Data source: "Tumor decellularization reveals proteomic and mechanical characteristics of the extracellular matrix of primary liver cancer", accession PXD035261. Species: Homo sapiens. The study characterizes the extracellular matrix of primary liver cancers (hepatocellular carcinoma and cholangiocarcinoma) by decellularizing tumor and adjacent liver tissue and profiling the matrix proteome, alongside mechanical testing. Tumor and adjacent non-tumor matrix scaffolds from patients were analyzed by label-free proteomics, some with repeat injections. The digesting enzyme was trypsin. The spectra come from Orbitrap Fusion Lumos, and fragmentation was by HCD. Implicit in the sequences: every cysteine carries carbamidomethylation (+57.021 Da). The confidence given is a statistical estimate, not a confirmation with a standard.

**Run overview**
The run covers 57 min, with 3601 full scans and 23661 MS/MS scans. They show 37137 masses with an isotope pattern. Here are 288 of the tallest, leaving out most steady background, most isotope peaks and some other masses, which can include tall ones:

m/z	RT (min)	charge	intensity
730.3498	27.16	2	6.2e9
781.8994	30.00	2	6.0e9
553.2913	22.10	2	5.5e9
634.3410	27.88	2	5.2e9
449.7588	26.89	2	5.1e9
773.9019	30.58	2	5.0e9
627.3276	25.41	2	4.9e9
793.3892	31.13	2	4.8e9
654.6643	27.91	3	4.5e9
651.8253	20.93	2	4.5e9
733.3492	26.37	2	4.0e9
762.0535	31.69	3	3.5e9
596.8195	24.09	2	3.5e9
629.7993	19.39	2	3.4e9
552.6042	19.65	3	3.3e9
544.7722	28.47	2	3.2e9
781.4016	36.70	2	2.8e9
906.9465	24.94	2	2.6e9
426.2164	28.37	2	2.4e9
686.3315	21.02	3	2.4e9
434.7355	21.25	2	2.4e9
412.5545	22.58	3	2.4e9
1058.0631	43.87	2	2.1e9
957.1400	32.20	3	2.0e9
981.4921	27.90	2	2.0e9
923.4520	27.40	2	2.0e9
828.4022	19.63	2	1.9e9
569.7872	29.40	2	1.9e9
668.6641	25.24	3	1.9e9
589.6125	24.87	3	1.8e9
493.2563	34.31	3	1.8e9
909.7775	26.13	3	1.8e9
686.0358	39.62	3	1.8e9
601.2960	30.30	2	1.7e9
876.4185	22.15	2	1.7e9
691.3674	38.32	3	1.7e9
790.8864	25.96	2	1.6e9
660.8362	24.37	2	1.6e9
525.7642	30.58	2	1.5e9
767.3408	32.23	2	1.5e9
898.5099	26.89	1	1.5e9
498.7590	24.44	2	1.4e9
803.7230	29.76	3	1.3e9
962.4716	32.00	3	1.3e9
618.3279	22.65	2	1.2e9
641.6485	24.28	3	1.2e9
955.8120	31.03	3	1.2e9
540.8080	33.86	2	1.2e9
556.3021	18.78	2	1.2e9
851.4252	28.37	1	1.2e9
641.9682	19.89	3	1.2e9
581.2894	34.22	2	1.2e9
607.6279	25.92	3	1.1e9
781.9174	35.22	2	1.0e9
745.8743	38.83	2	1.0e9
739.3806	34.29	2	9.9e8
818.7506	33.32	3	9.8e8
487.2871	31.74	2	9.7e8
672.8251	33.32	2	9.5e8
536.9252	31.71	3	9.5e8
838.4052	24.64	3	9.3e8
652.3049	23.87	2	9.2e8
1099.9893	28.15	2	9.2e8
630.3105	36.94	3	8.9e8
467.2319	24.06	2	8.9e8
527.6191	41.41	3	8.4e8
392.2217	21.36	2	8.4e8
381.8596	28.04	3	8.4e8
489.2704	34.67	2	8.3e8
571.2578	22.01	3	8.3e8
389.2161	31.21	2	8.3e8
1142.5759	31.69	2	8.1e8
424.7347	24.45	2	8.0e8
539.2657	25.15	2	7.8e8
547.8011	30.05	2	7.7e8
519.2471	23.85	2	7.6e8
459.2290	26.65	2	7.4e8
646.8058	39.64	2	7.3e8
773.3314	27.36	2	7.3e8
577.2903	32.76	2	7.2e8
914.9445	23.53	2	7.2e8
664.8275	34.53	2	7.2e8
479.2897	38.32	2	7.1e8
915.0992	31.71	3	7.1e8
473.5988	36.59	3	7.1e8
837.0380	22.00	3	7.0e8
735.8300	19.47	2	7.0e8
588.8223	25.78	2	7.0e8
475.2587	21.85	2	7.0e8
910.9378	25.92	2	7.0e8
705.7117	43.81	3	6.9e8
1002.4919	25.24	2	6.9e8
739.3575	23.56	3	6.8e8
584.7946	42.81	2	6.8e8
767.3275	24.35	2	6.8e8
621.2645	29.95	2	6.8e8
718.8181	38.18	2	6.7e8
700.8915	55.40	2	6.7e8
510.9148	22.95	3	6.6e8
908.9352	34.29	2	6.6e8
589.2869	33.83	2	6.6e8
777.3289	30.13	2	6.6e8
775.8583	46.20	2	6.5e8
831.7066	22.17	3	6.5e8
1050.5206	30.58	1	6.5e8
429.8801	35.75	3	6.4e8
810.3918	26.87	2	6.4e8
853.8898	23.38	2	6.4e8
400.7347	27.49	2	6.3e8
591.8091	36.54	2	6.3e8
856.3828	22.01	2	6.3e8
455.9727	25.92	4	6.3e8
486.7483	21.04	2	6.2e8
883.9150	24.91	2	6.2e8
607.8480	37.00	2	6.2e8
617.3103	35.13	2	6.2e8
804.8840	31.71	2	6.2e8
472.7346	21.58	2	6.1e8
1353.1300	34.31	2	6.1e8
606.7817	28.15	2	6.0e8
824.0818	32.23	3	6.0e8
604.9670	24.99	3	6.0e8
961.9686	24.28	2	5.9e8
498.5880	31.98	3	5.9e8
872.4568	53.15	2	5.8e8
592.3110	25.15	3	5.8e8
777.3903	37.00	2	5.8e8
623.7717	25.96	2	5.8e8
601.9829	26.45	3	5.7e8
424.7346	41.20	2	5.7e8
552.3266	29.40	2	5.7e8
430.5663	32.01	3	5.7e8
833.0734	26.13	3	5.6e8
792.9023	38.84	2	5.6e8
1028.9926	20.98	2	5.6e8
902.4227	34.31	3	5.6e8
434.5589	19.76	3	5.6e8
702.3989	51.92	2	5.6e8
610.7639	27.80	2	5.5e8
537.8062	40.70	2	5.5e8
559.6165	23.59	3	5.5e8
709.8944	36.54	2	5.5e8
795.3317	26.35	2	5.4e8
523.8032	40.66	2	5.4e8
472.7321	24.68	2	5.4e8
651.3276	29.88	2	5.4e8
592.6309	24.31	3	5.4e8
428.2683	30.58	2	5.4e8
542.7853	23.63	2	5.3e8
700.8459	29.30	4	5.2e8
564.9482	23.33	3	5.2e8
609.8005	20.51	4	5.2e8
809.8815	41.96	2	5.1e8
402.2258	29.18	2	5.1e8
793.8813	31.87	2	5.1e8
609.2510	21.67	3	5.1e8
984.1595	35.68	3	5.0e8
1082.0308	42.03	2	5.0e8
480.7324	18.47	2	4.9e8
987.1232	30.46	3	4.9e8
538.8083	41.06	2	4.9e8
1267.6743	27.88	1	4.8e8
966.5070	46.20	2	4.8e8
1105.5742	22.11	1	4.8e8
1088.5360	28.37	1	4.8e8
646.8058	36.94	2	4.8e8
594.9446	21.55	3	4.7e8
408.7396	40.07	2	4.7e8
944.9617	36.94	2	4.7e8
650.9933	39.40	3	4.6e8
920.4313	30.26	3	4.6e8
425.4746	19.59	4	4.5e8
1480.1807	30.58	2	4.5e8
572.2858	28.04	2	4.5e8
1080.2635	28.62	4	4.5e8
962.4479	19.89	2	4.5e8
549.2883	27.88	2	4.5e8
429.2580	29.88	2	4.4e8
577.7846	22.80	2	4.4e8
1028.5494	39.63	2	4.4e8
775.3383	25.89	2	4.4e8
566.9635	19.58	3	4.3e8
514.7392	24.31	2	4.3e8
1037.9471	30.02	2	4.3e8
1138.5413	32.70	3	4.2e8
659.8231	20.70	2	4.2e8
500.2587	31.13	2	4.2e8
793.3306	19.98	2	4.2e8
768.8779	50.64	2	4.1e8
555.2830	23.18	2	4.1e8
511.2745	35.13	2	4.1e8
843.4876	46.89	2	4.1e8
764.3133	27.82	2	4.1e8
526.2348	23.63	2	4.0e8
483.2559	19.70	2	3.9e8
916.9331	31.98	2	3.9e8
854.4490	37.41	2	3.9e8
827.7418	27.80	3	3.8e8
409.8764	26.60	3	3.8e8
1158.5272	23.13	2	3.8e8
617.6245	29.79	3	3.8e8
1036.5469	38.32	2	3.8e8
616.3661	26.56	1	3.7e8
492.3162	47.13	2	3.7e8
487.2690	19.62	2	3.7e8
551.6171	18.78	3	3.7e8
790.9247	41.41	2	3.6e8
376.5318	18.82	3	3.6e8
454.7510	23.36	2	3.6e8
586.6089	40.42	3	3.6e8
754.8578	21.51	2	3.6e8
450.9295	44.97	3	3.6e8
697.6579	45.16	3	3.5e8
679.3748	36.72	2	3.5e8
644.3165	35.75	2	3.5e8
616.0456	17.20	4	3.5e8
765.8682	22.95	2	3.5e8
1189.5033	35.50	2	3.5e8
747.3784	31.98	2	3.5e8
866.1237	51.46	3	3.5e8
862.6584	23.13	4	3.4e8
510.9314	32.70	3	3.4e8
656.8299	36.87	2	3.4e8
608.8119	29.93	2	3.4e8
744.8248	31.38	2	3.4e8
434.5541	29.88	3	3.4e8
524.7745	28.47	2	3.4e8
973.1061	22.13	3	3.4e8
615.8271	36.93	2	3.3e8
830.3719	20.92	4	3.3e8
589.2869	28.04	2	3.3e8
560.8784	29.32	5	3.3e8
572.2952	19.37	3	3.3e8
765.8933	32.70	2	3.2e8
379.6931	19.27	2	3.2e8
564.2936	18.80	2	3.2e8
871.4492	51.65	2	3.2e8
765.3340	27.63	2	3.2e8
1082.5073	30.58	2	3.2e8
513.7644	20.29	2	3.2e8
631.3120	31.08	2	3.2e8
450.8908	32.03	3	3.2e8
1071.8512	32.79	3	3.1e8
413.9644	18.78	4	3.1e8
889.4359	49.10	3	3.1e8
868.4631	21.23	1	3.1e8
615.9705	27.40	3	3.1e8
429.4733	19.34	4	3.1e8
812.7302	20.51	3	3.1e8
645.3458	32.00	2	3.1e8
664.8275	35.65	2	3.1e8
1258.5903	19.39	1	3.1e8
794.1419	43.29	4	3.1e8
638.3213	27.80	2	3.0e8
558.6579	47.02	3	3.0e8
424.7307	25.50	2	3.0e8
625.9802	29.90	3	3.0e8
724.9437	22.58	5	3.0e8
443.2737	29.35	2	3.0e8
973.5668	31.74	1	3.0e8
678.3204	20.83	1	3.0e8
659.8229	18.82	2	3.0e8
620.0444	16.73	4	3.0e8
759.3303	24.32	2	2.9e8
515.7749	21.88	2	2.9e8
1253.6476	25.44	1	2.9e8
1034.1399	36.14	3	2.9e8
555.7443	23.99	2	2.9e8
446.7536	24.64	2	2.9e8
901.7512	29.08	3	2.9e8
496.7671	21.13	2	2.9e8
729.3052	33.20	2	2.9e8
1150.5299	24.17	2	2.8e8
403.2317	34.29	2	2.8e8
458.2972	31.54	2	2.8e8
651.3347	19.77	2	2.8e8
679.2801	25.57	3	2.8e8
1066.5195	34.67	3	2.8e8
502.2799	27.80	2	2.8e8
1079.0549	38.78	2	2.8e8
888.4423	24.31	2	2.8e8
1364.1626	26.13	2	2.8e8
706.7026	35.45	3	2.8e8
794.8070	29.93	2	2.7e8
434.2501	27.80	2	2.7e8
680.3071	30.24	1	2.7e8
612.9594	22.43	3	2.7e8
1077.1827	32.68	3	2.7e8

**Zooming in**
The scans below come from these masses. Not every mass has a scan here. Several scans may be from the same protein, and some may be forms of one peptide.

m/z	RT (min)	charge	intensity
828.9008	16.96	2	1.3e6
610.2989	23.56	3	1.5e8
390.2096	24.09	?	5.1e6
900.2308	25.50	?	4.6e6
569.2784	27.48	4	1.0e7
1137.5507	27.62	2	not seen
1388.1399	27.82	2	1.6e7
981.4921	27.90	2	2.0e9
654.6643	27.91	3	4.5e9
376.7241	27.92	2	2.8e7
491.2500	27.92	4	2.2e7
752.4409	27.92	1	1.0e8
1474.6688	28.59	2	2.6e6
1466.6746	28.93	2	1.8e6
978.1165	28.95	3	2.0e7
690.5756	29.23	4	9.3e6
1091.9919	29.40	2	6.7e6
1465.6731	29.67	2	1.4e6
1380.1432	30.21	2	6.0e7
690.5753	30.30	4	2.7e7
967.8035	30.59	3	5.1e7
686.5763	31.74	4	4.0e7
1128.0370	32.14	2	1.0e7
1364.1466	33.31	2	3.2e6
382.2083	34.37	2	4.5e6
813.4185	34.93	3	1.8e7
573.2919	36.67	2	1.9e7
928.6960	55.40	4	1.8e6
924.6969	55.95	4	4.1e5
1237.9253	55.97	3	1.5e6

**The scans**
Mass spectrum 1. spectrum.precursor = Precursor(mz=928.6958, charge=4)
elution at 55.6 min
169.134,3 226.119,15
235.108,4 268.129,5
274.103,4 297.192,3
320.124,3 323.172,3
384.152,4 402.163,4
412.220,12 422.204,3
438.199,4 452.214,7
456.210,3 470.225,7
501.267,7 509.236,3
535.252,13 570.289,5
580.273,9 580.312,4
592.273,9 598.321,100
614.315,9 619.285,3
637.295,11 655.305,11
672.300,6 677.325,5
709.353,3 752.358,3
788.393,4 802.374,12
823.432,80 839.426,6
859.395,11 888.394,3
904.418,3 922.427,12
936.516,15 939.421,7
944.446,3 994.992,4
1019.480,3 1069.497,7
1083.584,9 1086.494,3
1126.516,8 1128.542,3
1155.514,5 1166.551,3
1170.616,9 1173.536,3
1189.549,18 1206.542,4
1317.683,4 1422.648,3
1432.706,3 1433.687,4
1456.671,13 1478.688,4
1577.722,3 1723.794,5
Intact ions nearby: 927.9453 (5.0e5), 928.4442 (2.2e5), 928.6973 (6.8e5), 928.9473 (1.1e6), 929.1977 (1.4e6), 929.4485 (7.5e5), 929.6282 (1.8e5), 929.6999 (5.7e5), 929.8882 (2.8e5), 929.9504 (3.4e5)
Sequences that fit:
#1 TGDAGPVGPP[Oxidation]GPP[Oxidation]GPP[Oxidation]GPP[Oxidation]GPPSAGFDFSFLPQPPQEK: long shot, 35%
Peak labels:
ion	m/z
int. PQ	226.119
int. FS	235.108
int. GPP[Oxidation]	268.129
b3	274.103
int. GFD	320.124
int. PQP	323.172
b5-H2O	384.152
b5	402.163
y7++	412.220
int. P[Oxidation]GPP[Oxidation]G	438.199
int. PPQE	452.214
y4	501.267
int. PP[Oxidation]GPP[Oxidation]G	535.252
b7-H2O	580.273
y5-H2O	580.312
y5	598.321
b8-H2O	637.295
b8	655.305
int. PQPPQE	677.325
y6-NH3	709.353
b9	752.358
y7	823.432
b11-H2O	904.418
b11	922.427
y8	936.516
y18++	994.992
b12	1019.480
y9	1083.584
y10	1170.616
b14	1189.549
y11	1317.683
y12	1432.706
b17	1456.671
b20	1723.794

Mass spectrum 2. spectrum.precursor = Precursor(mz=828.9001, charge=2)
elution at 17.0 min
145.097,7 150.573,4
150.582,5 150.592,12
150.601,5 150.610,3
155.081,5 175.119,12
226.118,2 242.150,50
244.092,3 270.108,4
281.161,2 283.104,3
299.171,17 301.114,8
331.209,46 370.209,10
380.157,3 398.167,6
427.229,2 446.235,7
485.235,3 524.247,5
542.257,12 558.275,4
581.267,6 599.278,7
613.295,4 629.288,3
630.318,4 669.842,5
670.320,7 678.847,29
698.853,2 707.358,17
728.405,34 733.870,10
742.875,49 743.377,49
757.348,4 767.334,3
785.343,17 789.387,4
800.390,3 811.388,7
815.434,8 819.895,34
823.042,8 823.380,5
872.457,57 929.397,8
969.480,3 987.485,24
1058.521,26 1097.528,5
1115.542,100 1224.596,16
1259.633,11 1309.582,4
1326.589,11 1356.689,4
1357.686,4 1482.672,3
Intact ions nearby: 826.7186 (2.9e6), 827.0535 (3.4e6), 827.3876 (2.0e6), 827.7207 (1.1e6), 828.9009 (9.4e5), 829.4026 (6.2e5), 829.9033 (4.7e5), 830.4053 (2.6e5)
Sequences that fit: none found

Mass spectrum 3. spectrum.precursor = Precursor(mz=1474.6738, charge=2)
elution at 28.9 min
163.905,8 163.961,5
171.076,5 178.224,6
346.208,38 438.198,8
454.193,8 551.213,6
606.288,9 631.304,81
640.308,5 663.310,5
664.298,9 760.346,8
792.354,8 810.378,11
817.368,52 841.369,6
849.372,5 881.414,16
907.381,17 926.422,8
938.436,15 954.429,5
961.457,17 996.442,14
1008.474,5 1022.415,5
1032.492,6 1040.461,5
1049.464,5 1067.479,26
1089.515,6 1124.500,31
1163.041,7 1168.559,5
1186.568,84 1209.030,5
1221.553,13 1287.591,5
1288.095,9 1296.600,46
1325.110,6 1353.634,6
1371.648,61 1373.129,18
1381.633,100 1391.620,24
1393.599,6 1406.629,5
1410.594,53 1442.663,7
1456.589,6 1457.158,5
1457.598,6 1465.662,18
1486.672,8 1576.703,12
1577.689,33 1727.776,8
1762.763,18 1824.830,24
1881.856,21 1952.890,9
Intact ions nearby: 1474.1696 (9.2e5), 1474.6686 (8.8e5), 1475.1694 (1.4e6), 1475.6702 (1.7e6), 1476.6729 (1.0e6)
Sequences that fit:
#1 GEP[Oxidation]GPP[Oxidation]GPAGFAGPP[Oxidation]GADGQP[Oxidation]GAKGEP[Oxidation]GDAGAK: likely, 70%
Peak labels:
ion	m/z
int. P[Oxidation]G	171.076
y4	346.208
int. P[Oxidation]GPP[Oxidation]G	438.198
b5	454.193
y7	631.304
y8	760.346
b9	792.354
y9	817.368
b10	849.372
b11	996.442
b12-H2O	1049.464
b12	1067.479
b13	1124.500
y26++	1163.041
y13-H2O	1168.559
y13	1186.568
b14	1221.553
y29-H2O++	1287.591
y29-NH3++	1288.095
y29++	1296.600
y30++	1325.110
y15-H2O	1353.634
y15	1371.648
y31-NH3++	1373.129
y31++	1381.633
b16	1391.620
prec-H2O++	1465.662
y16	1486.672
b18	1577.689
y19	1727.776
b20	1762.763
y20	1824.830
y21	1881.856
y22	1952.890

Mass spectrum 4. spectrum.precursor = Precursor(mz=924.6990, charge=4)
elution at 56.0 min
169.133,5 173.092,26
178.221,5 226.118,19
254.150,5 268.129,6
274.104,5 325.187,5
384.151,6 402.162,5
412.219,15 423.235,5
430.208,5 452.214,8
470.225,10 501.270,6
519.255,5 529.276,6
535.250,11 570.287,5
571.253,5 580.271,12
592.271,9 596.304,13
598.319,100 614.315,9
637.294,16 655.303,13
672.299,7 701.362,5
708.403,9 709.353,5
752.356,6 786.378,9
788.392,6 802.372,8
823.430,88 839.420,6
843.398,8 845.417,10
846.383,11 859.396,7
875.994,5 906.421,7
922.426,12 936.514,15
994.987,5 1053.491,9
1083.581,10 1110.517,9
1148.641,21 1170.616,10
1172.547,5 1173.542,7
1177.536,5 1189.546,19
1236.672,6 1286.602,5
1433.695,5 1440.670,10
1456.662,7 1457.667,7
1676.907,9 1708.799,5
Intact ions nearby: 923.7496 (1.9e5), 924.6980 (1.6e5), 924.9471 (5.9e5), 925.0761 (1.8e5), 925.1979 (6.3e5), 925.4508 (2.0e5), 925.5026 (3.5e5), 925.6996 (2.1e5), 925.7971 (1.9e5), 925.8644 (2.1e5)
Sequences that fit:
#1 TGDAGPVGPP[Oxidation]GPP[Oxidation]GPPGPP[Oxidation]GPPSAGFDFSFLPQPPQEK: long shot, 20%
#2 TGDAGPVGPP[Oxidation]GPP[Oxidation]GPP[Oxidation]GPPGPPSAGFDFSFLPQPPQEK: long shot, 15%
Too few site-determining ions to place the modification firmly.
Peak labels for the leading candidate:
ion	m/z
int. PQ	226.118
int. GPV	254.150
int. GPP[Oxidation]	268.129
b3	274.104
int. AGPV	325.187
b5-H2O	384.151
b5	402.162
y7++	412.219
int. PPQE	452.214
y4	501.270
int. PP[Oxidation]GPPG	519.255
int. PP[Oxidation]GPP[Oxidation]G	535.250
b7-H2O	580.271
y5	598.319
b8-H2O	637.294
b8	655.303
y6-NH3	709.353
b9	752.356
y7	823.430
y15-H2O++	845.417
b11	922.426
y8	936.514
y18++	994.987
y9	1083.581
y10	1170.616
b14	1189.546
b15	1286.602
b17	1440.670

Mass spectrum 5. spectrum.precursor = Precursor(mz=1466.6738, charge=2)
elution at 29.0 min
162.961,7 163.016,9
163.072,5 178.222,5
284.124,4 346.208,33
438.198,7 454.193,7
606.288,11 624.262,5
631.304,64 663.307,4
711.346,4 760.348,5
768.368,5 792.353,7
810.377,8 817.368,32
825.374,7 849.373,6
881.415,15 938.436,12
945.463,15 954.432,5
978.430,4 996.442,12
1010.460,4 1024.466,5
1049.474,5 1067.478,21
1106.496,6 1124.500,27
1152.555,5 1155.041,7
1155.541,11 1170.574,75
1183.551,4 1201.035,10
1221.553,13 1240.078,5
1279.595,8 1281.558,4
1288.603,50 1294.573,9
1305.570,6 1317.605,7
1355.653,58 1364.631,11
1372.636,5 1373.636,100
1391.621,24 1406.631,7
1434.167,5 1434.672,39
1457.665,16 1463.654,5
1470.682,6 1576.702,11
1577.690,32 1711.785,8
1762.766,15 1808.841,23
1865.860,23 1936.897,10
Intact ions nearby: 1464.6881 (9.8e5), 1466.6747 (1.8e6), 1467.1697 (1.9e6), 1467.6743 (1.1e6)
Sequences that fit:
#1 GEP[Oxidation]GPP[Oxidation]GPAGFAGPP[Oxidation]GADGQPGAKGEP[Oxidation]GDAGAK: likely, 70%
Peak labels:
ion	m/z
y4	346.208
int. P[Oxidation]GPP[Oxidation]G	438.198
b5	454.193
b7	624.262
y7	631.304
y8	760.348
b9	792.353
y9	817.368
b10	849.373
y10	945.463
b11-H2O	978.430
b11	996.442
b12-H2O	1049.474
b12	1067.478
b13	1124.500
y13-H2O	1152.555
y26++	1155.041
y26++ isotope	1155.541
y13	1170.574
y27++	1183.551
b14	1221.553
y28++	1240.078
y29-H2O++	1279.595
y29++	1288.603
y15	1355.653
y31-H2O++	1364.631
y31++	1373.636
b16	1391.621
prec-H2O++	1457.665
y16	1470.682
b18	1577.690
y19	1711.785
b20	1762.766
y20	1808.841
y21	1865.860
y22	1936.897

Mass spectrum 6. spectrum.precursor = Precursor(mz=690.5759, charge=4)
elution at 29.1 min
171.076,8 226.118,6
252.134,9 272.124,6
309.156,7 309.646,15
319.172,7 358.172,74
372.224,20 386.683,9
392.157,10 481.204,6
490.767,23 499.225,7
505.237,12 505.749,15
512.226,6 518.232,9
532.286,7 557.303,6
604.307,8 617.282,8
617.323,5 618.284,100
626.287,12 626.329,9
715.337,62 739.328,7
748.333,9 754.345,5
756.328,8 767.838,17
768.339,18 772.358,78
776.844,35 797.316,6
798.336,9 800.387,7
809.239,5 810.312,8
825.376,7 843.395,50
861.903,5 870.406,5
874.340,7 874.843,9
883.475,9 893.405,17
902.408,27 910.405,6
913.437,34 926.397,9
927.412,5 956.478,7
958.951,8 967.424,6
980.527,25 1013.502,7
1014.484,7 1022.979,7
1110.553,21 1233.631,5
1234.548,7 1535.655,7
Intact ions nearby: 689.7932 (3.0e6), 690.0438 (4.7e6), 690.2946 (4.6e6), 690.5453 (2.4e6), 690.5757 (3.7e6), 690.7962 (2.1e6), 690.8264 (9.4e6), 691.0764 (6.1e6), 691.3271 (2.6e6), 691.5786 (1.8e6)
Sequences that fit:
#1 QGPSGASGERGPP[Oxidation]GPM[Oxidation]GPPGLAGPP[Oxidation]GESGR: long shot, 25%
#2 QGPSGASGERGPP[Oxidation]GP[Oxidation]MGPPGLAGPP[Oxidation]GESGR: long shot, 15%
Too few site-determining ions to place the modification firmly.
Peak labels for the leading candidate:
ion	m/z
int. P[Oxidation]G	171.076
int. AGP	226.118
int. GPP	252.134
int. GPPG	309.156
y6++	309.646
y3	319.172
y7++	358.172
y8++	386.683
b6-NH3	481.204
y5	505.237
y13++	604.307
b14-H2O++	617.282
y6	618.284
b14++	626.287
y7	715.337
b16-H2O++	739.328
b16++	748.333
y8-H2O	754.345
b17-H2O++	767.838
b17-H2O++ isotope	768.339
y8	772.358
b17++	776.844
b18++	825.376
y9	843.395
b20-H2O++	893.405
b20++	902.408
b10-NH3	910.405
y10	956.478
b21++	958.951
b11-NH3	967.424
y11	1013.502
b23++	1022.979
y12	1110.553
b14-NH3	1234.548
b17-NH3	1535.655

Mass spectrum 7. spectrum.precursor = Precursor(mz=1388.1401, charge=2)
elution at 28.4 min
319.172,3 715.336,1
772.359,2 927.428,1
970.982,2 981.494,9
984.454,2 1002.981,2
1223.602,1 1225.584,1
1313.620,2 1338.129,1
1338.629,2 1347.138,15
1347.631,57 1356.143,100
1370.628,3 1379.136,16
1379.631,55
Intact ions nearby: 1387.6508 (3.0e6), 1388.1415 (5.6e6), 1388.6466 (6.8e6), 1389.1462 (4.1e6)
Sequences that fit:
#1 QGPSGASGERGPP[Oxidation]GPM[Oxidation]GPP[Oxidation]GLAGPP[Oxidation]GESGR: long shot, 15%
#2 QGPSGASGERGP[Oxidation]P[Oxidation]GPMGPP[Oxidation]GLAGPP[Oxidation]GESGR: long shot, 5%
#3 QGPSGASGERGPP[Oxidation]GP[Oxidation]MGPP[Oxidation]GLAGPP[Oxidation]GESGR: long shot, 5%
Too few site-determining ions to place the modification firmly.
Peak labels for the leading candidate:
ion	m/z
y3	319.172
y7	715.336
y8	772.359
b10	927.428
y21-CH4SO++	970.982
b11	984.454
y21++	1002.981
y13	1223.602
prec-CH4SO++	1356.143
prec-H2O++	1379.136
prec-NH3++	1379.631

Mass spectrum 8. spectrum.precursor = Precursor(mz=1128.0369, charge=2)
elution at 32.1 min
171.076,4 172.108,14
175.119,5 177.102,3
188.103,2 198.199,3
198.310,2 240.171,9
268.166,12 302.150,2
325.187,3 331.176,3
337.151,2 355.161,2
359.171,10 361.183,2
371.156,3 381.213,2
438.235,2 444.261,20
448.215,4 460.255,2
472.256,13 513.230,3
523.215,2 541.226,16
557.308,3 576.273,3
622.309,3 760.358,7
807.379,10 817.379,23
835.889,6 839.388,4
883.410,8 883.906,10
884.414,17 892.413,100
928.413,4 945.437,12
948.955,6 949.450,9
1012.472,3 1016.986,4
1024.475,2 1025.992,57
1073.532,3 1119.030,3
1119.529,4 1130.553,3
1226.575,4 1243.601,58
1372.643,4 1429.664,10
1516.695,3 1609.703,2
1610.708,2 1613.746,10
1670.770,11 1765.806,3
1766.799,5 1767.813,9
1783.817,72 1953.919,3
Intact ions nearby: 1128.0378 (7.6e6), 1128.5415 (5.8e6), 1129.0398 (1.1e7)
Sequences that fit:
#1 GFPGLP[Oxidation]GPSGEP[Oxidation]GKQGPSGASGER: very likely, 90%
Peak labels:
ion	m/z
int. P[Oxidation]G	171.076
y1	175.119
a2	177.102
int. PGL	268.166
b3	302.150
a4	331.176
int. P[Oxidation]GPS	355.161
b4	359.171
y3	361.183
int. PSGE	371.156
int. PGLP[Oxidation]	381.213
int. PGLP[Oxidation]G	438.235
a5	444.261
y4	448.215
b5	472.256
int. P[Oxidation]GPSGE	541.226
y6	576.273
y13++	622.309
y8	760.358
y17++	807.379
y9	817.379
y18++	835.889
y19-H2O++	883.410
y19-NH3++	883.906
y19-NH3++ isotope	884.414
y19++	892.413
y10-NH3	928.413
y10	945.437
y20++	948.955
y20++ isotope	949.450
b11	1012.472
y22-H2O++	1016.986
y22++	1025.992
y11	1073.532
prec-H2O++	1119.030
prec-NH3++	1119.529
y12	1130.553
y13-NH3	1226.575
y13	1243.601
y14	1372.643
y15	1429.664
y16	1516.695
y17	1613.746
y18	1670.770
y19-H2O	1765.806
y19-NH3	1766.799
y19-NH3 isotope	1767.813
y19	1783.817
y21	1953.919

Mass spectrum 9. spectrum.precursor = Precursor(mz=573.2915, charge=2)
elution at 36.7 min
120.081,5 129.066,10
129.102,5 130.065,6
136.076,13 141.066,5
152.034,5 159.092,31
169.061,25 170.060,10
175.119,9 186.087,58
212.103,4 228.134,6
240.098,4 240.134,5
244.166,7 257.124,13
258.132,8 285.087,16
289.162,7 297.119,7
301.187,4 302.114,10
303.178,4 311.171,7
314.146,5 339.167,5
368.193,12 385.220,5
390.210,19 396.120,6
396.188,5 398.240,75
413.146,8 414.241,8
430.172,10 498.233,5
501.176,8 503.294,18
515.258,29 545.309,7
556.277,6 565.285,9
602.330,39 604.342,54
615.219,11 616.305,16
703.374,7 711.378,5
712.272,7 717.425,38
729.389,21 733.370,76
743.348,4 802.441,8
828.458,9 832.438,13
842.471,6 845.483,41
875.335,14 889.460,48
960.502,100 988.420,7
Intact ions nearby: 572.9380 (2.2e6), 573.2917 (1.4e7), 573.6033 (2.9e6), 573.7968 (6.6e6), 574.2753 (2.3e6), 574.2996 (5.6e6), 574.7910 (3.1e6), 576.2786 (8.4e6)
Sequences that fit:
#1 GQAGVMGFPGPK: near certain, 99%
Peak labels:
ion	m/z
imm(F)	120.081
int. AG	129.066
y1-H2O	129.102
b2-NH3	169.061
b2	186.087
int. AGV	228.134
b3-NH3	240.098
y2	244.166
b3	257.124
b4-NH3	297.119
y3	301.187
b4	314.146
b5-NH3	396.188
y4	398.240
y5	545.309
y6	602.330
y7	733.370
y8	832.438
y9	889.460
y10	960.502
Another precursor seems to contribute: WDQLTLSQR/2 at m/z 573.80, with y1 175.119, b2 302.114, y2 303.178, y3 390.210, b3 430.172, y4 503.294, y5 604.342, y6 717.425, y7 845.483

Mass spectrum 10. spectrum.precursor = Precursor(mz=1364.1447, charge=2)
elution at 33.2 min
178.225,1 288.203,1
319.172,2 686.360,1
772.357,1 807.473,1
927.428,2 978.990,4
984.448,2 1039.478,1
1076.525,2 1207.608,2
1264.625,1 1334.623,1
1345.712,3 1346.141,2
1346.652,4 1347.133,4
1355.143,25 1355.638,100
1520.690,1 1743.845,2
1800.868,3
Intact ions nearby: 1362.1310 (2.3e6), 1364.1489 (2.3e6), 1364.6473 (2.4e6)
Sequences that fit:
#1 QGPSGASGERGPPGPMGPPGLAGPP[Oxidation]GESGR: long shot, 35%
Peak labels:
ion	m/z
y3	319.172
y8	772.357
b10	927.428
y21++	978.990
b11	984.448
y13	1207.608
y14	1264.625
prec-H2O++	1355.143
prec-NH3++	1355.638
b17	1520.690
y19	1743.845
y20	1800.868

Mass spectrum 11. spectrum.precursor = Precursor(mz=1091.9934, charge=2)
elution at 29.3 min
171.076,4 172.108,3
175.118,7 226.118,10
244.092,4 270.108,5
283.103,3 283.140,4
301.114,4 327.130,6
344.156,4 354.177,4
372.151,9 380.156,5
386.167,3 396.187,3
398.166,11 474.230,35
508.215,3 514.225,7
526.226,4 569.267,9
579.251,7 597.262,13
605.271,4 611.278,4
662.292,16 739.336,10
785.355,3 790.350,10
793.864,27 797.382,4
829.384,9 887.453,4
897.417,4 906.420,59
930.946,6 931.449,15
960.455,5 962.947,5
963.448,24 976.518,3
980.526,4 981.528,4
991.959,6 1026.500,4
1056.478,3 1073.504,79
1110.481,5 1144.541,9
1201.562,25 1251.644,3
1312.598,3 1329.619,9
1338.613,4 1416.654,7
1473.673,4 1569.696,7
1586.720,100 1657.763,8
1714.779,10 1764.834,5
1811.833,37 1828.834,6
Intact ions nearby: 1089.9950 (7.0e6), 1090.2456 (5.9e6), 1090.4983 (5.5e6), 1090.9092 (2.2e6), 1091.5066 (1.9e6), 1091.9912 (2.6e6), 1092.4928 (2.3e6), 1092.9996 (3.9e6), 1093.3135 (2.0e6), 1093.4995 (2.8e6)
Sequences that fit:
#1 GDAGAPGAP[Oxidation]GSQGAP[Oxidation]GLQGMP[Oxidation]GER: likely, 75%
Peak labels:
ion	m/z
int. P[Oxidation]G	171.076
y1	175.118
int. GAP	226.118
b3	244.092
b4-H2O	283.103
int. GAPG	283.140
b4	301.114
y3-NH3	344.156
b5	372.151
int. P[Oxidation]GSQ	386.167
int. PGAP[Oxidation]G	396.187
y4	474.230
b7-H2O	508.215
int. P[Oxidation]GSQGA	514.225
b7	526.226
a8	569.267
b8-H2O	579.251
b8	597.262
y5	605.271
y6	662.292
y16-NH3++	785.355
y7	790.350
y16++	793.864
y17++	829.384
y19-H2O++	897.417
y19++	906.420
y9	960.455
y10-NH3	1056.478
y10	1073.504
b14	1110.481
y11	1144.541
y12	1201.562
y13-NH3	1312.598
y13	1329.619
y14	1416.654
y15	1473.673
y16-NH3	1569.696
y16	1586.720
y17	1657.763
y18	1714.779
y19	1811.833

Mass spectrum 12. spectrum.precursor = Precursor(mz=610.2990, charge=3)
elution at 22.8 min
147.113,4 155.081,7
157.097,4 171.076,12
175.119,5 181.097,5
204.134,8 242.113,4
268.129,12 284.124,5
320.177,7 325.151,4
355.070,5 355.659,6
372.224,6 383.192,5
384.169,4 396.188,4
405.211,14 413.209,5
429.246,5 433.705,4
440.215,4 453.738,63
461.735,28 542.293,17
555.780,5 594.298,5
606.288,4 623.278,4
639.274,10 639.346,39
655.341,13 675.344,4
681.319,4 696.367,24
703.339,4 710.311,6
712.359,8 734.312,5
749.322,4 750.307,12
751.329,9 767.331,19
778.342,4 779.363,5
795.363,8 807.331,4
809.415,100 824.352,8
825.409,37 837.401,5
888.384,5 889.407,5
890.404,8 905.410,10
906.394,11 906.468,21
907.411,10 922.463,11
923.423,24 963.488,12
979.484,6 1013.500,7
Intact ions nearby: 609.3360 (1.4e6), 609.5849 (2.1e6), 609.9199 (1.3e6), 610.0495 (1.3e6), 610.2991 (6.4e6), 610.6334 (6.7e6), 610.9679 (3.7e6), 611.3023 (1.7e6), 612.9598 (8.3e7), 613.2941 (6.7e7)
Sequences that fit:
#1 VGP[Oxidation]P[Oxidation]GPSGNAGPP[Oxidation]GPP[Oxidation]GPAGK: toss-up, 50%
#2 VGPP[Oxidation]GP[Oxidation]SGNAGPP[Oxidation]GPP[Oxidation]GPAGK: long shot, 25%
Too few site-determining ions to place the modification firmly.
Peak labels for the leading candidate:
ion	m/z
y1	147.113
int. GP	155.081
b2	157.097
int. GP[Oxidation]	171.076
y2	204.134
int. GPS	242.113
int. P[Oxidation]GP	268.129
int. GP[Oxidation]P[Oxidation]	284.124
y7++	320.177
int. GPP[Oxidation]G	325.151
y4	372.224
b4	383.192
int. P[Oxidation]GPAG	396.188
y9++	405.211
y5	429.246
b5	440.215
y10++	453.738
y6	542.293
b7-H2O	606.288
y7	639.346
b8	681.319
y8	696.367
b9-NH3	778.342
b9	795.363
y9	809.415
b11-H2O	905.410
b11-NH3	906.394
y10	906.468
b11	923.423
y11	963.488

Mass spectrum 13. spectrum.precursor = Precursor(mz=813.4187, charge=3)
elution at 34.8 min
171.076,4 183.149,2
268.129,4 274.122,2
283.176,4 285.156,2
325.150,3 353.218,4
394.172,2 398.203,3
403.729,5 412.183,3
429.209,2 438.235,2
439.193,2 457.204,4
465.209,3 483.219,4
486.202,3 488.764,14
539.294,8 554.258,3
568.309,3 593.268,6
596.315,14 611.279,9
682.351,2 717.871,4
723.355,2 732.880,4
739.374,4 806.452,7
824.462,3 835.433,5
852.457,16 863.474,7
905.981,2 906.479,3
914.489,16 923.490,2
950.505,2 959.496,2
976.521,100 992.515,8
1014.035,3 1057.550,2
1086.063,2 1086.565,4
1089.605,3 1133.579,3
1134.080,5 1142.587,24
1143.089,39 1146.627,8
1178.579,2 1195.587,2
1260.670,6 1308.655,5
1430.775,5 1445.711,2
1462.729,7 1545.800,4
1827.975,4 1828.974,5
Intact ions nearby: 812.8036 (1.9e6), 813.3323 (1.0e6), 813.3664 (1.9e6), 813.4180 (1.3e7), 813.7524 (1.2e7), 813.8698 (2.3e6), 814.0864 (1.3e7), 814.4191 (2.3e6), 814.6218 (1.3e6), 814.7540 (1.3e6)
Sequences that fit:
#1 GPP[Oxidation]GSAGAPGKDGLNGLP[Oxidation]GPIGPP[Oxidation]GPR: toss-up, 60%
Peak labels:
ion	m/z
int. P[Oxidation]G	171.076
b3	268.129
int. PGK	283.176
int. GLN	285.156
b4	325.150
b5-H2O	394.172
int. PGKD	398.203
y8++	403.729
b5	412.183
int. P[Oxidation]GPIG	438.235
int. P[Oxidation]GSAGA	457.204
b6-H2O	465.209
b6	483.219
y10++	488.764
y5	539.294
int. PGKDGL	568.309
b8-H2O	593.268
y6	596.315
b8	611.279
b17-NH3++	723.355
y8	806.452
y9	863.474
y19-NH3++	905.981
y19-NH3++ isotope	906.479
y19++	914.489
y10-NH3	959.496
y10	976.521
y22++	1014.035
y23++	1057.550
y24++	1086.063
y24++ isotope	1086.565
y11	1089.605
y25-H2O++	1133.579
y25-NH3++	1134.080
y25++	1142.587
y25++ isotope	1143.089
y12	1146.627
b14	1178.579
y13	1260.670
y15	1430.775
b17-NH3	1445.711
b17	1462.729
y16	1545.800
y19	1827.975
y19 isotope	1828.974

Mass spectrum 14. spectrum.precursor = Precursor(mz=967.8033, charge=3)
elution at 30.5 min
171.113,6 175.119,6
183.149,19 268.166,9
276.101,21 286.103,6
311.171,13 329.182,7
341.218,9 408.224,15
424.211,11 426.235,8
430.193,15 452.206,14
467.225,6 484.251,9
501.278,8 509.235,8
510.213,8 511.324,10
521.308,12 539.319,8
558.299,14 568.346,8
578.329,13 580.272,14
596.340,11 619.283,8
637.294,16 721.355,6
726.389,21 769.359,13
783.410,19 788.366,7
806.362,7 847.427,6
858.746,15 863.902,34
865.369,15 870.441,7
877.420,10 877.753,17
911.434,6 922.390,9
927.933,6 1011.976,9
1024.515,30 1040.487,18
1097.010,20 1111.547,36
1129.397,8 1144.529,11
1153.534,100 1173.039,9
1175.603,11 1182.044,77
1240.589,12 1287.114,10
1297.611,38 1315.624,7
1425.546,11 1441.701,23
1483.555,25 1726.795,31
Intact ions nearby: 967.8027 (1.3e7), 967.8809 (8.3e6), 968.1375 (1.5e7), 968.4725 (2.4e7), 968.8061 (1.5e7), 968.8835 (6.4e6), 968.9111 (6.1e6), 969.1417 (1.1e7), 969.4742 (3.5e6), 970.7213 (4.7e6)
Sequences that fit: unidentified

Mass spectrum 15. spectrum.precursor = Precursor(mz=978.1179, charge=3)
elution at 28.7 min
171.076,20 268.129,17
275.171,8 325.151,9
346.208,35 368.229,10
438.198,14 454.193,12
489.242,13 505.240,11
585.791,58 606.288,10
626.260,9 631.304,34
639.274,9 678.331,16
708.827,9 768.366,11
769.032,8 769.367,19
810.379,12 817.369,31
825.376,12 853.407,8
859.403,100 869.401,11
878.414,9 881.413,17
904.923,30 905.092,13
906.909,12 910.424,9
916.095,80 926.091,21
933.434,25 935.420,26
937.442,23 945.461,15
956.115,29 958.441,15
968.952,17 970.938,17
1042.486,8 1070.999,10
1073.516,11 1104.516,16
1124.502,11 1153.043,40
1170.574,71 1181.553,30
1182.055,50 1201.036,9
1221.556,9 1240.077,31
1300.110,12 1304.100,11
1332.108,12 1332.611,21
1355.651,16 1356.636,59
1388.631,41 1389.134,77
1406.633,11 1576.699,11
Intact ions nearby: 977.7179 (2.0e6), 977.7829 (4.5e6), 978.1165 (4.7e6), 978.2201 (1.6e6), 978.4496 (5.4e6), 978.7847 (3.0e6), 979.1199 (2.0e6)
Sequences that fit:
#1 GEP[Oxidation]GPP[Oxidation]GPAGFAGPP[Oxidation]GADGQPGAKGEP[Oxidation]GDAGAK: long shot, 35%
Peak labels:
ion	m/z
int. P[Oxidation]GP	268.129
y3	275.171
int. GPP[Oxidation]G	325.151
y4	346.208
int. P[Oxidation]GPP[Oxidation]G	438.198
b5	454.193
y13++	585.791
y7	631.304
y15++	678.331
y9	817.369
y30+++	878.414
y20++	904.923
y31+++	916.095
y21++	933.434
y10	945.461
y22++	968.952
y23++	1042.486
y24++	1070.999
y12	1073.516
b13	1124.502
y13	1170.574
b14	1221.556
y28++	1240.077
y15	1355.651

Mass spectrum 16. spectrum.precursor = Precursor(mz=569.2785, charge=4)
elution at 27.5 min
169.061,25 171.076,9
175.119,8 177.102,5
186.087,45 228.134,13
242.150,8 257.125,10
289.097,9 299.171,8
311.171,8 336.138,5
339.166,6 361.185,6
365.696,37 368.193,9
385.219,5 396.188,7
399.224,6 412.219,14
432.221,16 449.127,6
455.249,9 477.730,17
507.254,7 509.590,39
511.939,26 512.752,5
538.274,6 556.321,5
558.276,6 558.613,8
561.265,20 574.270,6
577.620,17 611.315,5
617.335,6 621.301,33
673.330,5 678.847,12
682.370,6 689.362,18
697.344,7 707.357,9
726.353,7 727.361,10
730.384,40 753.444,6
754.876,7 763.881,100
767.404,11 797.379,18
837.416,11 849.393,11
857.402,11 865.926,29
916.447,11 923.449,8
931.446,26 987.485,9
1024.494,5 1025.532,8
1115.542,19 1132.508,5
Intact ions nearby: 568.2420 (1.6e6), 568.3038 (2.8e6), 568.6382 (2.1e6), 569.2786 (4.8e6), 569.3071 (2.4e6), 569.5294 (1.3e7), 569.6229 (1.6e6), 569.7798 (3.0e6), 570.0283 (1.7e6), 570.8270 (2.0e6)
Sequences that fit:
#1 GQAGVMGFP[Oxidation]GP[Oxidation]KGAAGEP[Oxidation]GKAGER: likely, 75%
Peak labels:
ion	m/z
b2-NH3	169.061
int. P[Oxidation]G	171.076
y1	175.119
b2	186.087
int. AGV	228.134
int. P[Oxidation]K	242.150
b3	257.125
int. GP[Oxidation]K	299.171
int. MGF	336.138
y3	361.185
y7++	365.696
b5-NH3	396.188
int. P[Oxidation]GP[Oxidation]K	412.219
y4	432.221
y16+++	509.590
y12++	558.276
y17+++	558.613
y18+++	577.620
y6	617.335
y19+++	621.301
y21+++	673.330
y14++	678.847
y15++	707.357
y7	730.384
y16-H2O++	754.876
y16++	763.881
y17++	837.416
y18++	865.926
y9	916.447
y19++	931.446
y10	987.485
y12	1115.542

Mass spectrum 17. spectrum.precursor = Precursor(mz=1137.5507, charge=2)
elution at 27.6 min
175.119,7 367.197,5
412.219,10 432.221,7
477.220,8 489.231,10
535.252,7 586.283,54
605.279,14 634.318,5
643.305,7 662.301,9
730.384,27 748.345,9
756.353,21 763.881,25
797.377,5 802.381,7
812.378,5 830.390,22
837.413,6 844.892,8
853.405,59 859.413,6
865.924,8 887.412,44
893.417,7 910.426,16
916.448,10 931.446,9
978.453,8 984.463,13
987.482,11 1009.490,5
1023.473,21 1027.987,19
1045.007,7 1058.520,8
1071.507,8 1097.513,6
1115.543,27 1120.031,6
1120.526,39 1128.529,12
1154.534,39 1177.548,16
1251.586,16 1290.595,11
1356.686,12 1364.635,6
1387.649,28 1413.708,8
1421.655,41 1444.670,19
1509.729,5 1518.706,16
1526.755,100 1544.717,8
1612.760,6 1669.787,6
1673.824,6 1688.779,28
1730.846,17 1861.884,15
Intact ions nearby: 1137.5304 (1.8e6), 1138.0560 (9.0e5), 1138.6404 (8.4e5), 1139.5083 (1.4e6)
Against scan 9, this peptide measures about 1128.52 Da heavier. Moved by the same mass: that scan's y4 to 1526.755 (y16 here), y5 to 1673.824 (y17 here), y6 to 1730.846 (y18 here), y7 to 1861.884 (y19 here).
Sequences that fit:
#1 GQAGVMGFP[Oxidation]GP[Oxidation]KGAAGEP[Oxidation]GKAGER: likely, 75%
Peak labels:
ion	m/z
y1	175.119
int. P[Oxidation]GP[Oxidation]K	412.219
y4	432.221
y7	730.384
b8	748.345
y16++	763.881
y17++	837.413
y18++	865.924
y9	916.448
y19++	931.446
y10	987.482
y21++	1009.490
y22++	1045.007
y11	1058.520
y12	1115.543
y14	1356.686
y15	1413.708
y16-NH3	1509.729
y16	1526.755
b17	1544.717
y17	1673.824
y18	1730.846
y19	1861.884

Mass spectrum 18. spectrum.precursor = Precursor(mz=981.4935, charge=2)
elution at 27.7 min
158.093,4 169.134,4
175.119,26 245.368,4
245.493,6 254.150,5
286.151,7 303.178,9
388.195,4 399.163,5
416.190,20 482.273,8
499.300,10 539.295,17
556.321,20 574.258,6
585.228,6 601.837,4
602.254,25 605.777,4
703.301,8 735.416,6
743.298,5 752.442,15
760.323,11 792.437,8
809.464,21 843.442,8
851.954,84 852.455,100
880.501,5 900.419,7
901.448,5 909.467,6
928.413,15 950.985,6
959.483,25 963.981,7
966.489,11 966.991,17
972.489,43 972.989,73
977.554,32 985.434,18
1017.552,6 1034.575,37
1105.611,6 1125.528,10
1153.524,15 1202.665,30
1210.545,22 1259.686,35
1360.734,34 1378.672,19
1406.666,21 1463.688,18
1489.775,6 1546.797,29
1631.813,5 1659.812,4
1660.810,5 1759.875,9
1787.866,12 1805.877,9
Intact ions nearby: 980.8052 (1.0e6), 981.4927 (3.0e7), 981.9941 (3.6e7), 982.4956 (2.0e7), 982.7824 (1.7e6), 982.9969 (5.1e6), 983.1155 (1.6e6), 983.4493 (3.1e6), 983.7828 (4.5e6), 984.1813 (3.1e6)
Sequences that fit:
#1 SGDRGETGPAGPAGPVGPVGAR: near certain, 99%
Peak labels:
ion	m/z
y1-NH3	158.093
y1	175.119
int. GPV	254.150
y3-NH3	286.151
y3	303.178
a4	388.195
b4-NH3	399.163
b4	416.190
y5-NH3	482.273
y5	499.300
y6-NH3	539.295
y6	556.321
a6	574.258
b6-NH3	585.228
y14++	601.837
b6	602.254
b14++	605.777
b7	703.301
y8-NH3	735.416
b8-NH3	743.298
y8	752.442
b8	760.323
y9-NH3	792.437
y9	809.464
y19-NH3++	843.442
y19++	851.954
y19++ isotope	852.455
y10	880.501
a10	900.419
y20++	909.467
b10	928.413
prec-H2O++	972.489
prec-NH3++	972.989
y11	977.554
b11	985.434
y12-NH3	1017.552
y12	1034.575
y13	1105.611
a13	1125.528
b13	1153.524
y14	1202.665
b14	1210.545
y15	1259.686
y16	1360.734
a16	1378.672
b16	1406.666
b17	1463.688
y17	1489.775
y18	1546.797
a19	1631.813
b19	1659.812
b19 isotope	1660.810
a21	1759.875
b21	1787.866

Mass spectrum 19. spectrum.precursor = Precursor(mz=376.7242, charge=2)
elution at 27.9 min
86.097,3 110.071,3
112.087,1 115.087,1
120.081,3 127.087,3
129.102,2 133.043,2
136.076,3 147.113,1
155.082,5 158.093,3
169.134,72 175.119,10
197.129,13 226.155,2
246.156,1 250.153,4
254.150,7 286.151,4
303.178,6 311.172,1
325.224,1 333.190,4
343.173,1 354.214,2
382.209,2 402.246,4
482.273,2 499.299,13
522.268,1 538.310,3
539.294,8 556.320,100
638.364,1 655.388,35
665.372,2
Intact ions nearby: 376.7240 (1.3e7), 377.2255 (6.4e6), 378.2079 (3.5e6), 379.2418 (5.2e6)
Compared with scan 18, this peptide measures about 1209.54 Da lighter. The two peak together, so the shorter may have broken off the longer in the ion source. Shared peaks include that scan's y1, y3, y5 and y6. Shifted by that mass: that scan's b16 to 197.129 (b2 here), b17 to 254.150 (b3 here).
Sequences that fit:
#1 PVGPVGAR: near certain, 99%
Peak labels:
ion	m/z
imm(R-NH3)	112.087
int. GP-CO	127.087
int. GP	155.082
y1-NH3	158.093
a2	169.134
y1	175.119
b2	197.129
a3	226.155
y2	246.156
y5++	250.153
b3	254.150
y3-NH3	286.151
y3	303.178
int. GPVG	311.172
b4-H2O	333.190
y4	402.246
y5-NH3	482.273
y5	499.299
y6-NH3	539.294
y6	556.320
y7-NH3	638.364
y7	655.388

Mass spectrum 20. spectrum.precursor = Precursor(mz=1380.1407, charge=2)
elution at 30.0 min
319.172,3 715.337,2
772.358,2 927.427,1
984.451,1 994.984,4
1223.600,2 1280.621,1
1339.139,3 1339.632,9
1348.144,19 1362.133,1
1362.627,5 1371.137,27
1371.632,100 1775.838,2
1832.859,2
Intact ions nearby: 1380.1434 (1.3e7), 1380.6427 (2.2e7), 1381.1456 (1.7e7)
Sequences that fit:
#1 QGPSGASGERGPP[Oxidation]GPMGPP[Oxidation]GLAGPP[Oxidation]GESGR: long shot, 25%
Peak labels:
ion	m/z
y3	319.172
y7	715.337
y8	772.358
b10	927.427
b11	984.451
y21++	994.984
y13	1223.600
y14	1280.621
prec-H2O++	1371.137
prec-NH3++	1371.632
y19	1775.838
y20	1832.859

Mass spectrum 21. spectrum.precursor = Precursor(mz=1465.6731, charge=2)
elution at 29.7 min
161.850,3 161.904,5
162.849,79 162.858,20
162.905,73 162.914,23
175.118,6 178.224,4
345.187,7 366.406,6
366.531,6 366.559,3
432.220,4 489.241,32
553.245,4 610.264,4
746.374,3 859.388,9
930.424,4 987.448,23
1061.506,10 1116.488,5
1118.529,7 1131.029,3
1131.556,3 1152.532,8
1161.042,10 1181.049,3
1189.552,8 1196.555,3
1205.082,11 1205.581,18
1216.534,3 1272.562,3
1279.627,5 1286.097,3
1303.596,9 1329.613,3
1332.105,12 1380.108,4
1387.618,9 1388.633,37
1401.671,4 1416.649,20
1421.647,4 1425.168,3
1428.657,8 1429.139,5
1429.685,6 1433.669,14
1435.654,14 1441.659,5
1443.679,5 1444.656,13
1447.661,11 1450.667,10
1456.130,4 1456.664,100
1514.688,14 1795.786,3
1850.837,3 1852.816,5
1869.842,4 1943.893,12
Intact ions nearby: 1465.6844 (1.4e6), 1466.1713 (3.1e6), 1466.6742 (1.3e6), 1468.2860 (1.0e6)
Sequences that fit:
#1 GPP[Oxidation]GPMGP[Oxidation]PGLAGP[Oxidation]PGESGREGAP[Oxidation]GAEGSP[Oxidation]GR: long shot, 35%
Peak labels:
ion	m/z
y1	175.118
y3	345.187
y4	432.220
y5	489.241
b6	553.245
b7	610.264
y9	859.388
y10	930.424
y11	987.448
b12	1061.506
y12	1116.488
b13	1118.529
y25-NH3++	1152.532
y25++	1161.042
y26++	1189.552
y28++	1303.596
y14	1329.613
y29++	1332.105
y30-NH3++	1380.108
y30++	1388.633
y15	1416.649
y31-NH3++	1428.657
prec-H2O++	1456.664
b17	1514.688
y19-NH3	1795.786
y20-NH3	1852.816
y20	1869.842
b21	1943.893

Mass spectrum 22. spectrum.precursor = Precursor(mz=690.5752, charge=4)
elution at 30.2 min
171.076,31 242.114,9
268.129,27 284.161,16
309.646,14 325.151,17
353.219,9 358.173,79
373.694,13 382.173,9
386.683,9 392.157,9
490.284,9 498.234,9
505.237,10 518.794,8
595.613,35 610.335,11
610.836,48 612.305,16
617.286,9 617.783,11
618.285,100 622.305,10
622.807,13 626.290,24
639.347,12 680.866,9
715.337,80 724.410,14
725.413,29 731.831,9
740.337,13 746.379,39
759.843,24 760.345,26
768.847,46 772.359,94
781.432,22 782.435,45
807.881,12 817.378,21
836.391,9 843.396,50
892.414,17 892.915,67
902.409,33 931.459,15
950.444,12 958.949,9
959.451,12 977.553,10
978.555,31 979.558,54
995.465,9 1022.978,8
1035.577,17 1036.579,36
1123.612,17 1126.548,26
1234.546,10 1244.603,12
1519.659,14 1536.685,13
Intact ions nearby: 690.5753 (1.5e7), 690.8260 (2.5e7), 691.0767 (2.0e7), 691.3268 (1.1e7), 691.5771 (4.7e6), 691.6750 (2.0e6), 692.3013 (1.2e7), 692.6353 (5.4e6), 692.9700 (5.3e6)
Sequences that fit:
#1 QGPSGASGERGPP[Oxidation]GPMGPP[Oxidation]GLAGPP[Oxidation]GESGR: long shot, 35%
Peak labels:
ion	m/z
int. P[Oxidation]G	171.076
int. GPS	242.114
int. GPP[Oxidation]	268.129
int. P[Oxidation]GL	284.161
y6++	309.646
int. GPP[Oxidation]G	325.151
y7++	358.173
y8++	386.683
b6	498.234
y5	505.237
y13++	612.305
b14-H2O++	617.286
b14-NH3++	617.783
y6	618.285
b14++	626.290
y7	715.337
b16++	740.337
b17-H2O++	759.843
b17-H2O++ isotope	760.345
b17++	768.847
y8	772.359
b18++	817.378
y9	843.396
b20++	902.409
b21-NH3++	950.444
b21++	958.949
b21++ isotope	959.451
b23++	1022.978
y12	1126.548
b14-NH3	1234.546
b17-NH3	1519.659
b17	1536.685

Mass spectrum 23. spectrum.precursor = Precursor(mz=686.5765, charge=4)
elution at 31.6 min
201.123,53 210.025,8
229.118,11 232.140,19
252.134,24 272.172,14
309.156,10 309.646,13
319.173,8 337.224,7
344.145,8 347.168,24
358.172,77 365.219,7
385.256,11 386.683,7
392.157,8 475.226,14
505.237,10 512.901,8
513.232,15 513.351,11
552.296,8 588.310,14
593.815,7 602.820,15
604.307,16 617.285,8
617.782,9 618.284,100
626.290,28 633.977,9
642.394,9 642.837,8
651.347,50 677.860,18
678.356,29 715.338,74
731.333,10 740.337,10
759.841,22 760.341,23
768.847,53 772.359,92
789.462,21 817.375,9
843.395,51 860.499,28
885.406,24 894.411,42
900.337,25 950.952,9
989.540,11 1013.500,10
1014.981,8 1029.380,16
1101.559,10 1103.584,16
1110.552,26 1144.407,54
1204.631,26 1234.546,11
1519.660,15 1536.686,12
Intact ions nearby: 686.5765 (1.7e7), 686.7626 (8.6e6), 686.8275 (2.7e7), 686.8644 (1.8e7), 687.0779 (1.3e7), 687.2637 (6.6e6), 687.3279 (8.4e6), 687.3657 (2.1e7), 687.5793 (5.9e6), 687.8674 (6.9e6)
Sequences that fit:
#1 QGPSGASGERGPP[Oxidation]GPMGPPGLAGPP[Oxidation]GESGR: long shot, 35%
Peak labels:
ion	m/z
y2	232.140
int. GPP	252.134
int. GPPG	309.156
y6++	309.646
y3	319.173
y7++	358.172
int. PPGL	365.219
y8++	386.683
y5	505.237
y13++	604.307
b14-H2O++	617.285
b14-NH3++	617.782
y6	618.284
b14++	626.290
y7	715.338
b16-H2O++	731.333
b16++	740.337
b17-H2O++	759.841
b17-NH3++	760.341
b17++	768.847
y8	772.359
b18++	817.375
y9	843.395
b20-H2O++	885.406
b20++	894.411
b21++	950.952
y11	1013.500
b23++	1014.981
y12	1110.552
b14-NH3	1234.546
b17-NH3	1519.660
b17	1536.686

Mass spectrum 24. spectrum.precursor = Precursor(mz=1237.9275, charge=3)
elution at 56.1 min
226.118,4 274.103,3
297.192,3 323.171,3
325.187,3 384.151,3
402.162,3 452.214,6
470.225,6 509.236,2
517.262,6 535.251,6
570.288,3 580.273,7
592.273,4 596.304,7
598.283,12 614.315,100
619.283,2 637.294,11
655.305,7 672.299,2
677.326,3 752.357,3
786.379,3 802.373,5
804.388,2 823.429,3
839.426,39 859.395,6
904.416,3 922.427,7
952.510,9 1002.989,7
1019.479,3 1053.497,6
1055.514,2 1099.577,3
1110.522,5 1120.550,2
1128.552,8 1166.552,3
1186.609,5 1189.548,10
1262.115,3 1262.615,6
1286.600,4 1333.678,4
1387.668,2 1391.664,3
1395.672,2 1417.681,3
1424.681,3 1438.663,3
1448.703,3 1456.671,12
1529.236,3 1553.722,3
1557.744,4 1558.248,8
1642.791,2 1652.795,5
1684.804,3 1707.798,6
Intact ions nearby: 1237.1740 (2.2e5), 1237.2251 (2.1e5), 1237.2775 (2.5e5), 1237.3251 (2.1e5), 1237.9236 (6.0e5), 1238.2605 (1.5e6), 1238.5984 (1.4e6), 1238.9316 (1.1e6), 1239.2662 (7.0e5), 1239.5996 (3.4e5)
Sequences that fit:
#1 TGDAGPVGPP[Oxidation]GPP[Oxidation]GPP[Oxidation]GPPGPPSAGFDFSFLPQPP[Oxidation]QEK: likely, 70%
Peak labels:
ion	m/z
int. PQ	226.118
b3	274.103
int. PQP	323.171
int. AGPV	325.187
b5-H2O	384.151
b5	402.162
y4	517.262
int. PP[Oxidation]GPP[Oxidation]G	535.251
a7	570.288
b7-H2O	580.273
y5-H2O	596.304
b7	598.283
y5	614.315
b8-H2O	637.294
b8	655.305
b9	752.357
y7	839.426
b11-H2O	904.416
b11	922.427
y8	952.510
y18++	1002.989
b12	1019.479
y9	1099.577
y21++	1128.552
y10	1186.609
b14	1189.548
y24++	1262.115
y24++ isotope	1262.615
b15	1286.600
y11	1333.678
y27++	1395.672
b17-H2O	1438.663
y12	1448.703
b17	1456.671
y30++	1529.236
b18	1553.722
y31++	1557.744
y31++ isotope	1558.248
y14	1652.795
b20	1707.798

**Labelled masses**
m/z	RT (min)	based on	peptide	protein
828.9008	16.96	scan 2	unlabelled	-
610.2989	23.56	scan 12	VGP[Oxidation]P[Oxidation]GPSGNAGPP[Oxidation]GPP[Oxidation]GPAGK (only a guess)	COL1A1, if the peptide is right
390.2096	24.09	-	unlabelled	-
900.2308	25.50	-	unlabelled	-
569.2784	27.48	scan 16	GQAGVMGFP[Oxidation]GP[Oxidation]KGAAGEP[Oxidation]GKAGER (uncertain)	COL1A1, if the peptide is right
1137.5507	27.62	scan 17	GQAGVMGFP[Oxidation]GP[Oxidation]KGAAGEP[Oxidation]GKAGER (uncertain)	COL1A1, if the peptide is right
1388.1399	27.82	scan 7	QGPSGASGERGPP[Oxidation]GPM[Oxidation]GPP[Oxidation]GLAGPP[Oxidation]GESGR (only a guess)	COL1A1, if the peptide is right
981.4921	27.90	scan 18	SGDRGETGPAGPAGPVGPVGAR	COL1A1
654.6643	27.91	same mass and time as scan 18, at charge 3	SGDRGETGPAGPAGPVGPVGAR	COL1A1
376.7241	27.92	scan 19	PVGPVGAR	COL1A1
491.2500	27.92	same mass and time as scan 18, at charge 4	SGDRGETGPAGPAGPVGPVGAR	COL1A1
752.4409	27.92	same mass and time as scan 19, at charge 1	PVGPVGAR	COL1A1
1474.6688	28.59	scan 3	GEP[Oxidation]GPP[Oxidation]GPAGFAGPP[Oxidation]GADGQP[Oxidation]GAKGEP[Oxidation]GDAGAK (uncertain)	COL1A1, if the peptide is right
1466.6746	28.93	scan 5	GEP[Oxidation]GPP[Oxidation]GPAGFAGPP[Oxidation]GADGQPGAKGEP[Oxidation]GDAGAK (uncertain)	COL1A1, if the peptide is right
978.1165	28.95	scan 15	GEP[Oxidation]GPP[Oxidation]GPAGFAGPP[Oxidation]GADGQPGAKGEP[Oxidation]GDAGAK (only a guess)	COL1A1, if the peptide is right
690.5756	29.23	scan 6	QGPSGASGERGPP[Oxidation]GPM[Oxidation]GPPGLAGPP[Oxidation]GESGR (only a guess)	COL1A1, if the peptide is right
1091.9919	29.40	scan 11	GDAGAPGAP[Oxidation]GSQGAP[Oxidation]GLQGMP[Oxidation]GER (uncertain)	COL1A1, if the peptide is right
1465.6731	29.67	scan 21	GPP[Oxidation]GPMGP[Oxidation]PGLAGP[Oxidation]PGESGREGAP[Oxidation]GAEGSP[Oxidation]GR (only a guess)	COL1A1, if the peptide is right
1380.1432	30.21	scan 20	QGPSGASGERGPP[Oxidation]GPMGPP[Oxidation]GLAGPP[Oxidation]GESGR (only a guess)	COL1A1, if the peptide is right
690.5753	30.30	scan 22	QGPSGASGERGPP[Oxidation]GPMGPP[Oxidation]GLAGPP[Oxidation]GESGR (only a guess)	COL1A1, if the peptide is right
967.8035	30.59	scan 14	unlabelled	-
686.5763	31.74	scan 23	QGPSGASGERGPP[Oxidation]GPMGPPGLAGPP[Oxidation]GESGR (only a guess)	COL1A1, if the peptide is right
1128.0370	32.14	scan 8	GFPGLP[Oxidation]GPSGEP[Oxidation]GKQGPSGASGER	COL1A1
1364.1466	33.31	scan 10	QGPSGASGERGPPGPMGPPGLAGPP[Oxidation]GESGR (only a guess)	COL1A1, if the peptide is right
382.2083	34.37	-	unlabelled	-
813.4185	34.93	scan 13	GPP[Oxidation]GSAGAPGKDGLNGLP[Oxidation]GPIGPP[Oxidation]GPR (uncertain)	COL1A1, if the peptide is right
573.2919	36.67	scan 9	GQAGVMGFPGPK	COL1A1
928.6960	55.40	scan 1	TGDAGPVGPP[Oxidation]GPP[Oxidation]GPP[Oxidation]GPP[Oxidation]GPPSAGFDFSFLPQPPQEK (only a guess)	COL1A1, if the peptide is right
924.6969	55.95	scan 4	TGDAGPVGPP[Oxidation]GPP[Oxidation]GPPGPP[Oxidation]GPPSAGFDFSFLPQPPQEK (only a guess)	COL1A1, if the peptide is right
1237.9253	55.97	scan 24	TGDAGPVGPP[Oxidation]GPP[Oxidation]GPP[Oxidation]GPPGPPSAGFDFSFLPQPP[Oxidation]QEK (uncertain)	COL1A1, if the peptide is right

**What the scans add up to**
- Scans 8, 9, 18 and 19: 4 peptides of Collagen alpha-1(I) chain (COL1A1, P02452). These scans cover residues 575-586, 971-994 and 1063-1084 of its 1464 residues. Scans 1, 3, 4, 5, 6, 7, 10, 11, 12, 13, 15, 16, 17, 20, 21, 22, 23 and 24 may belong here too.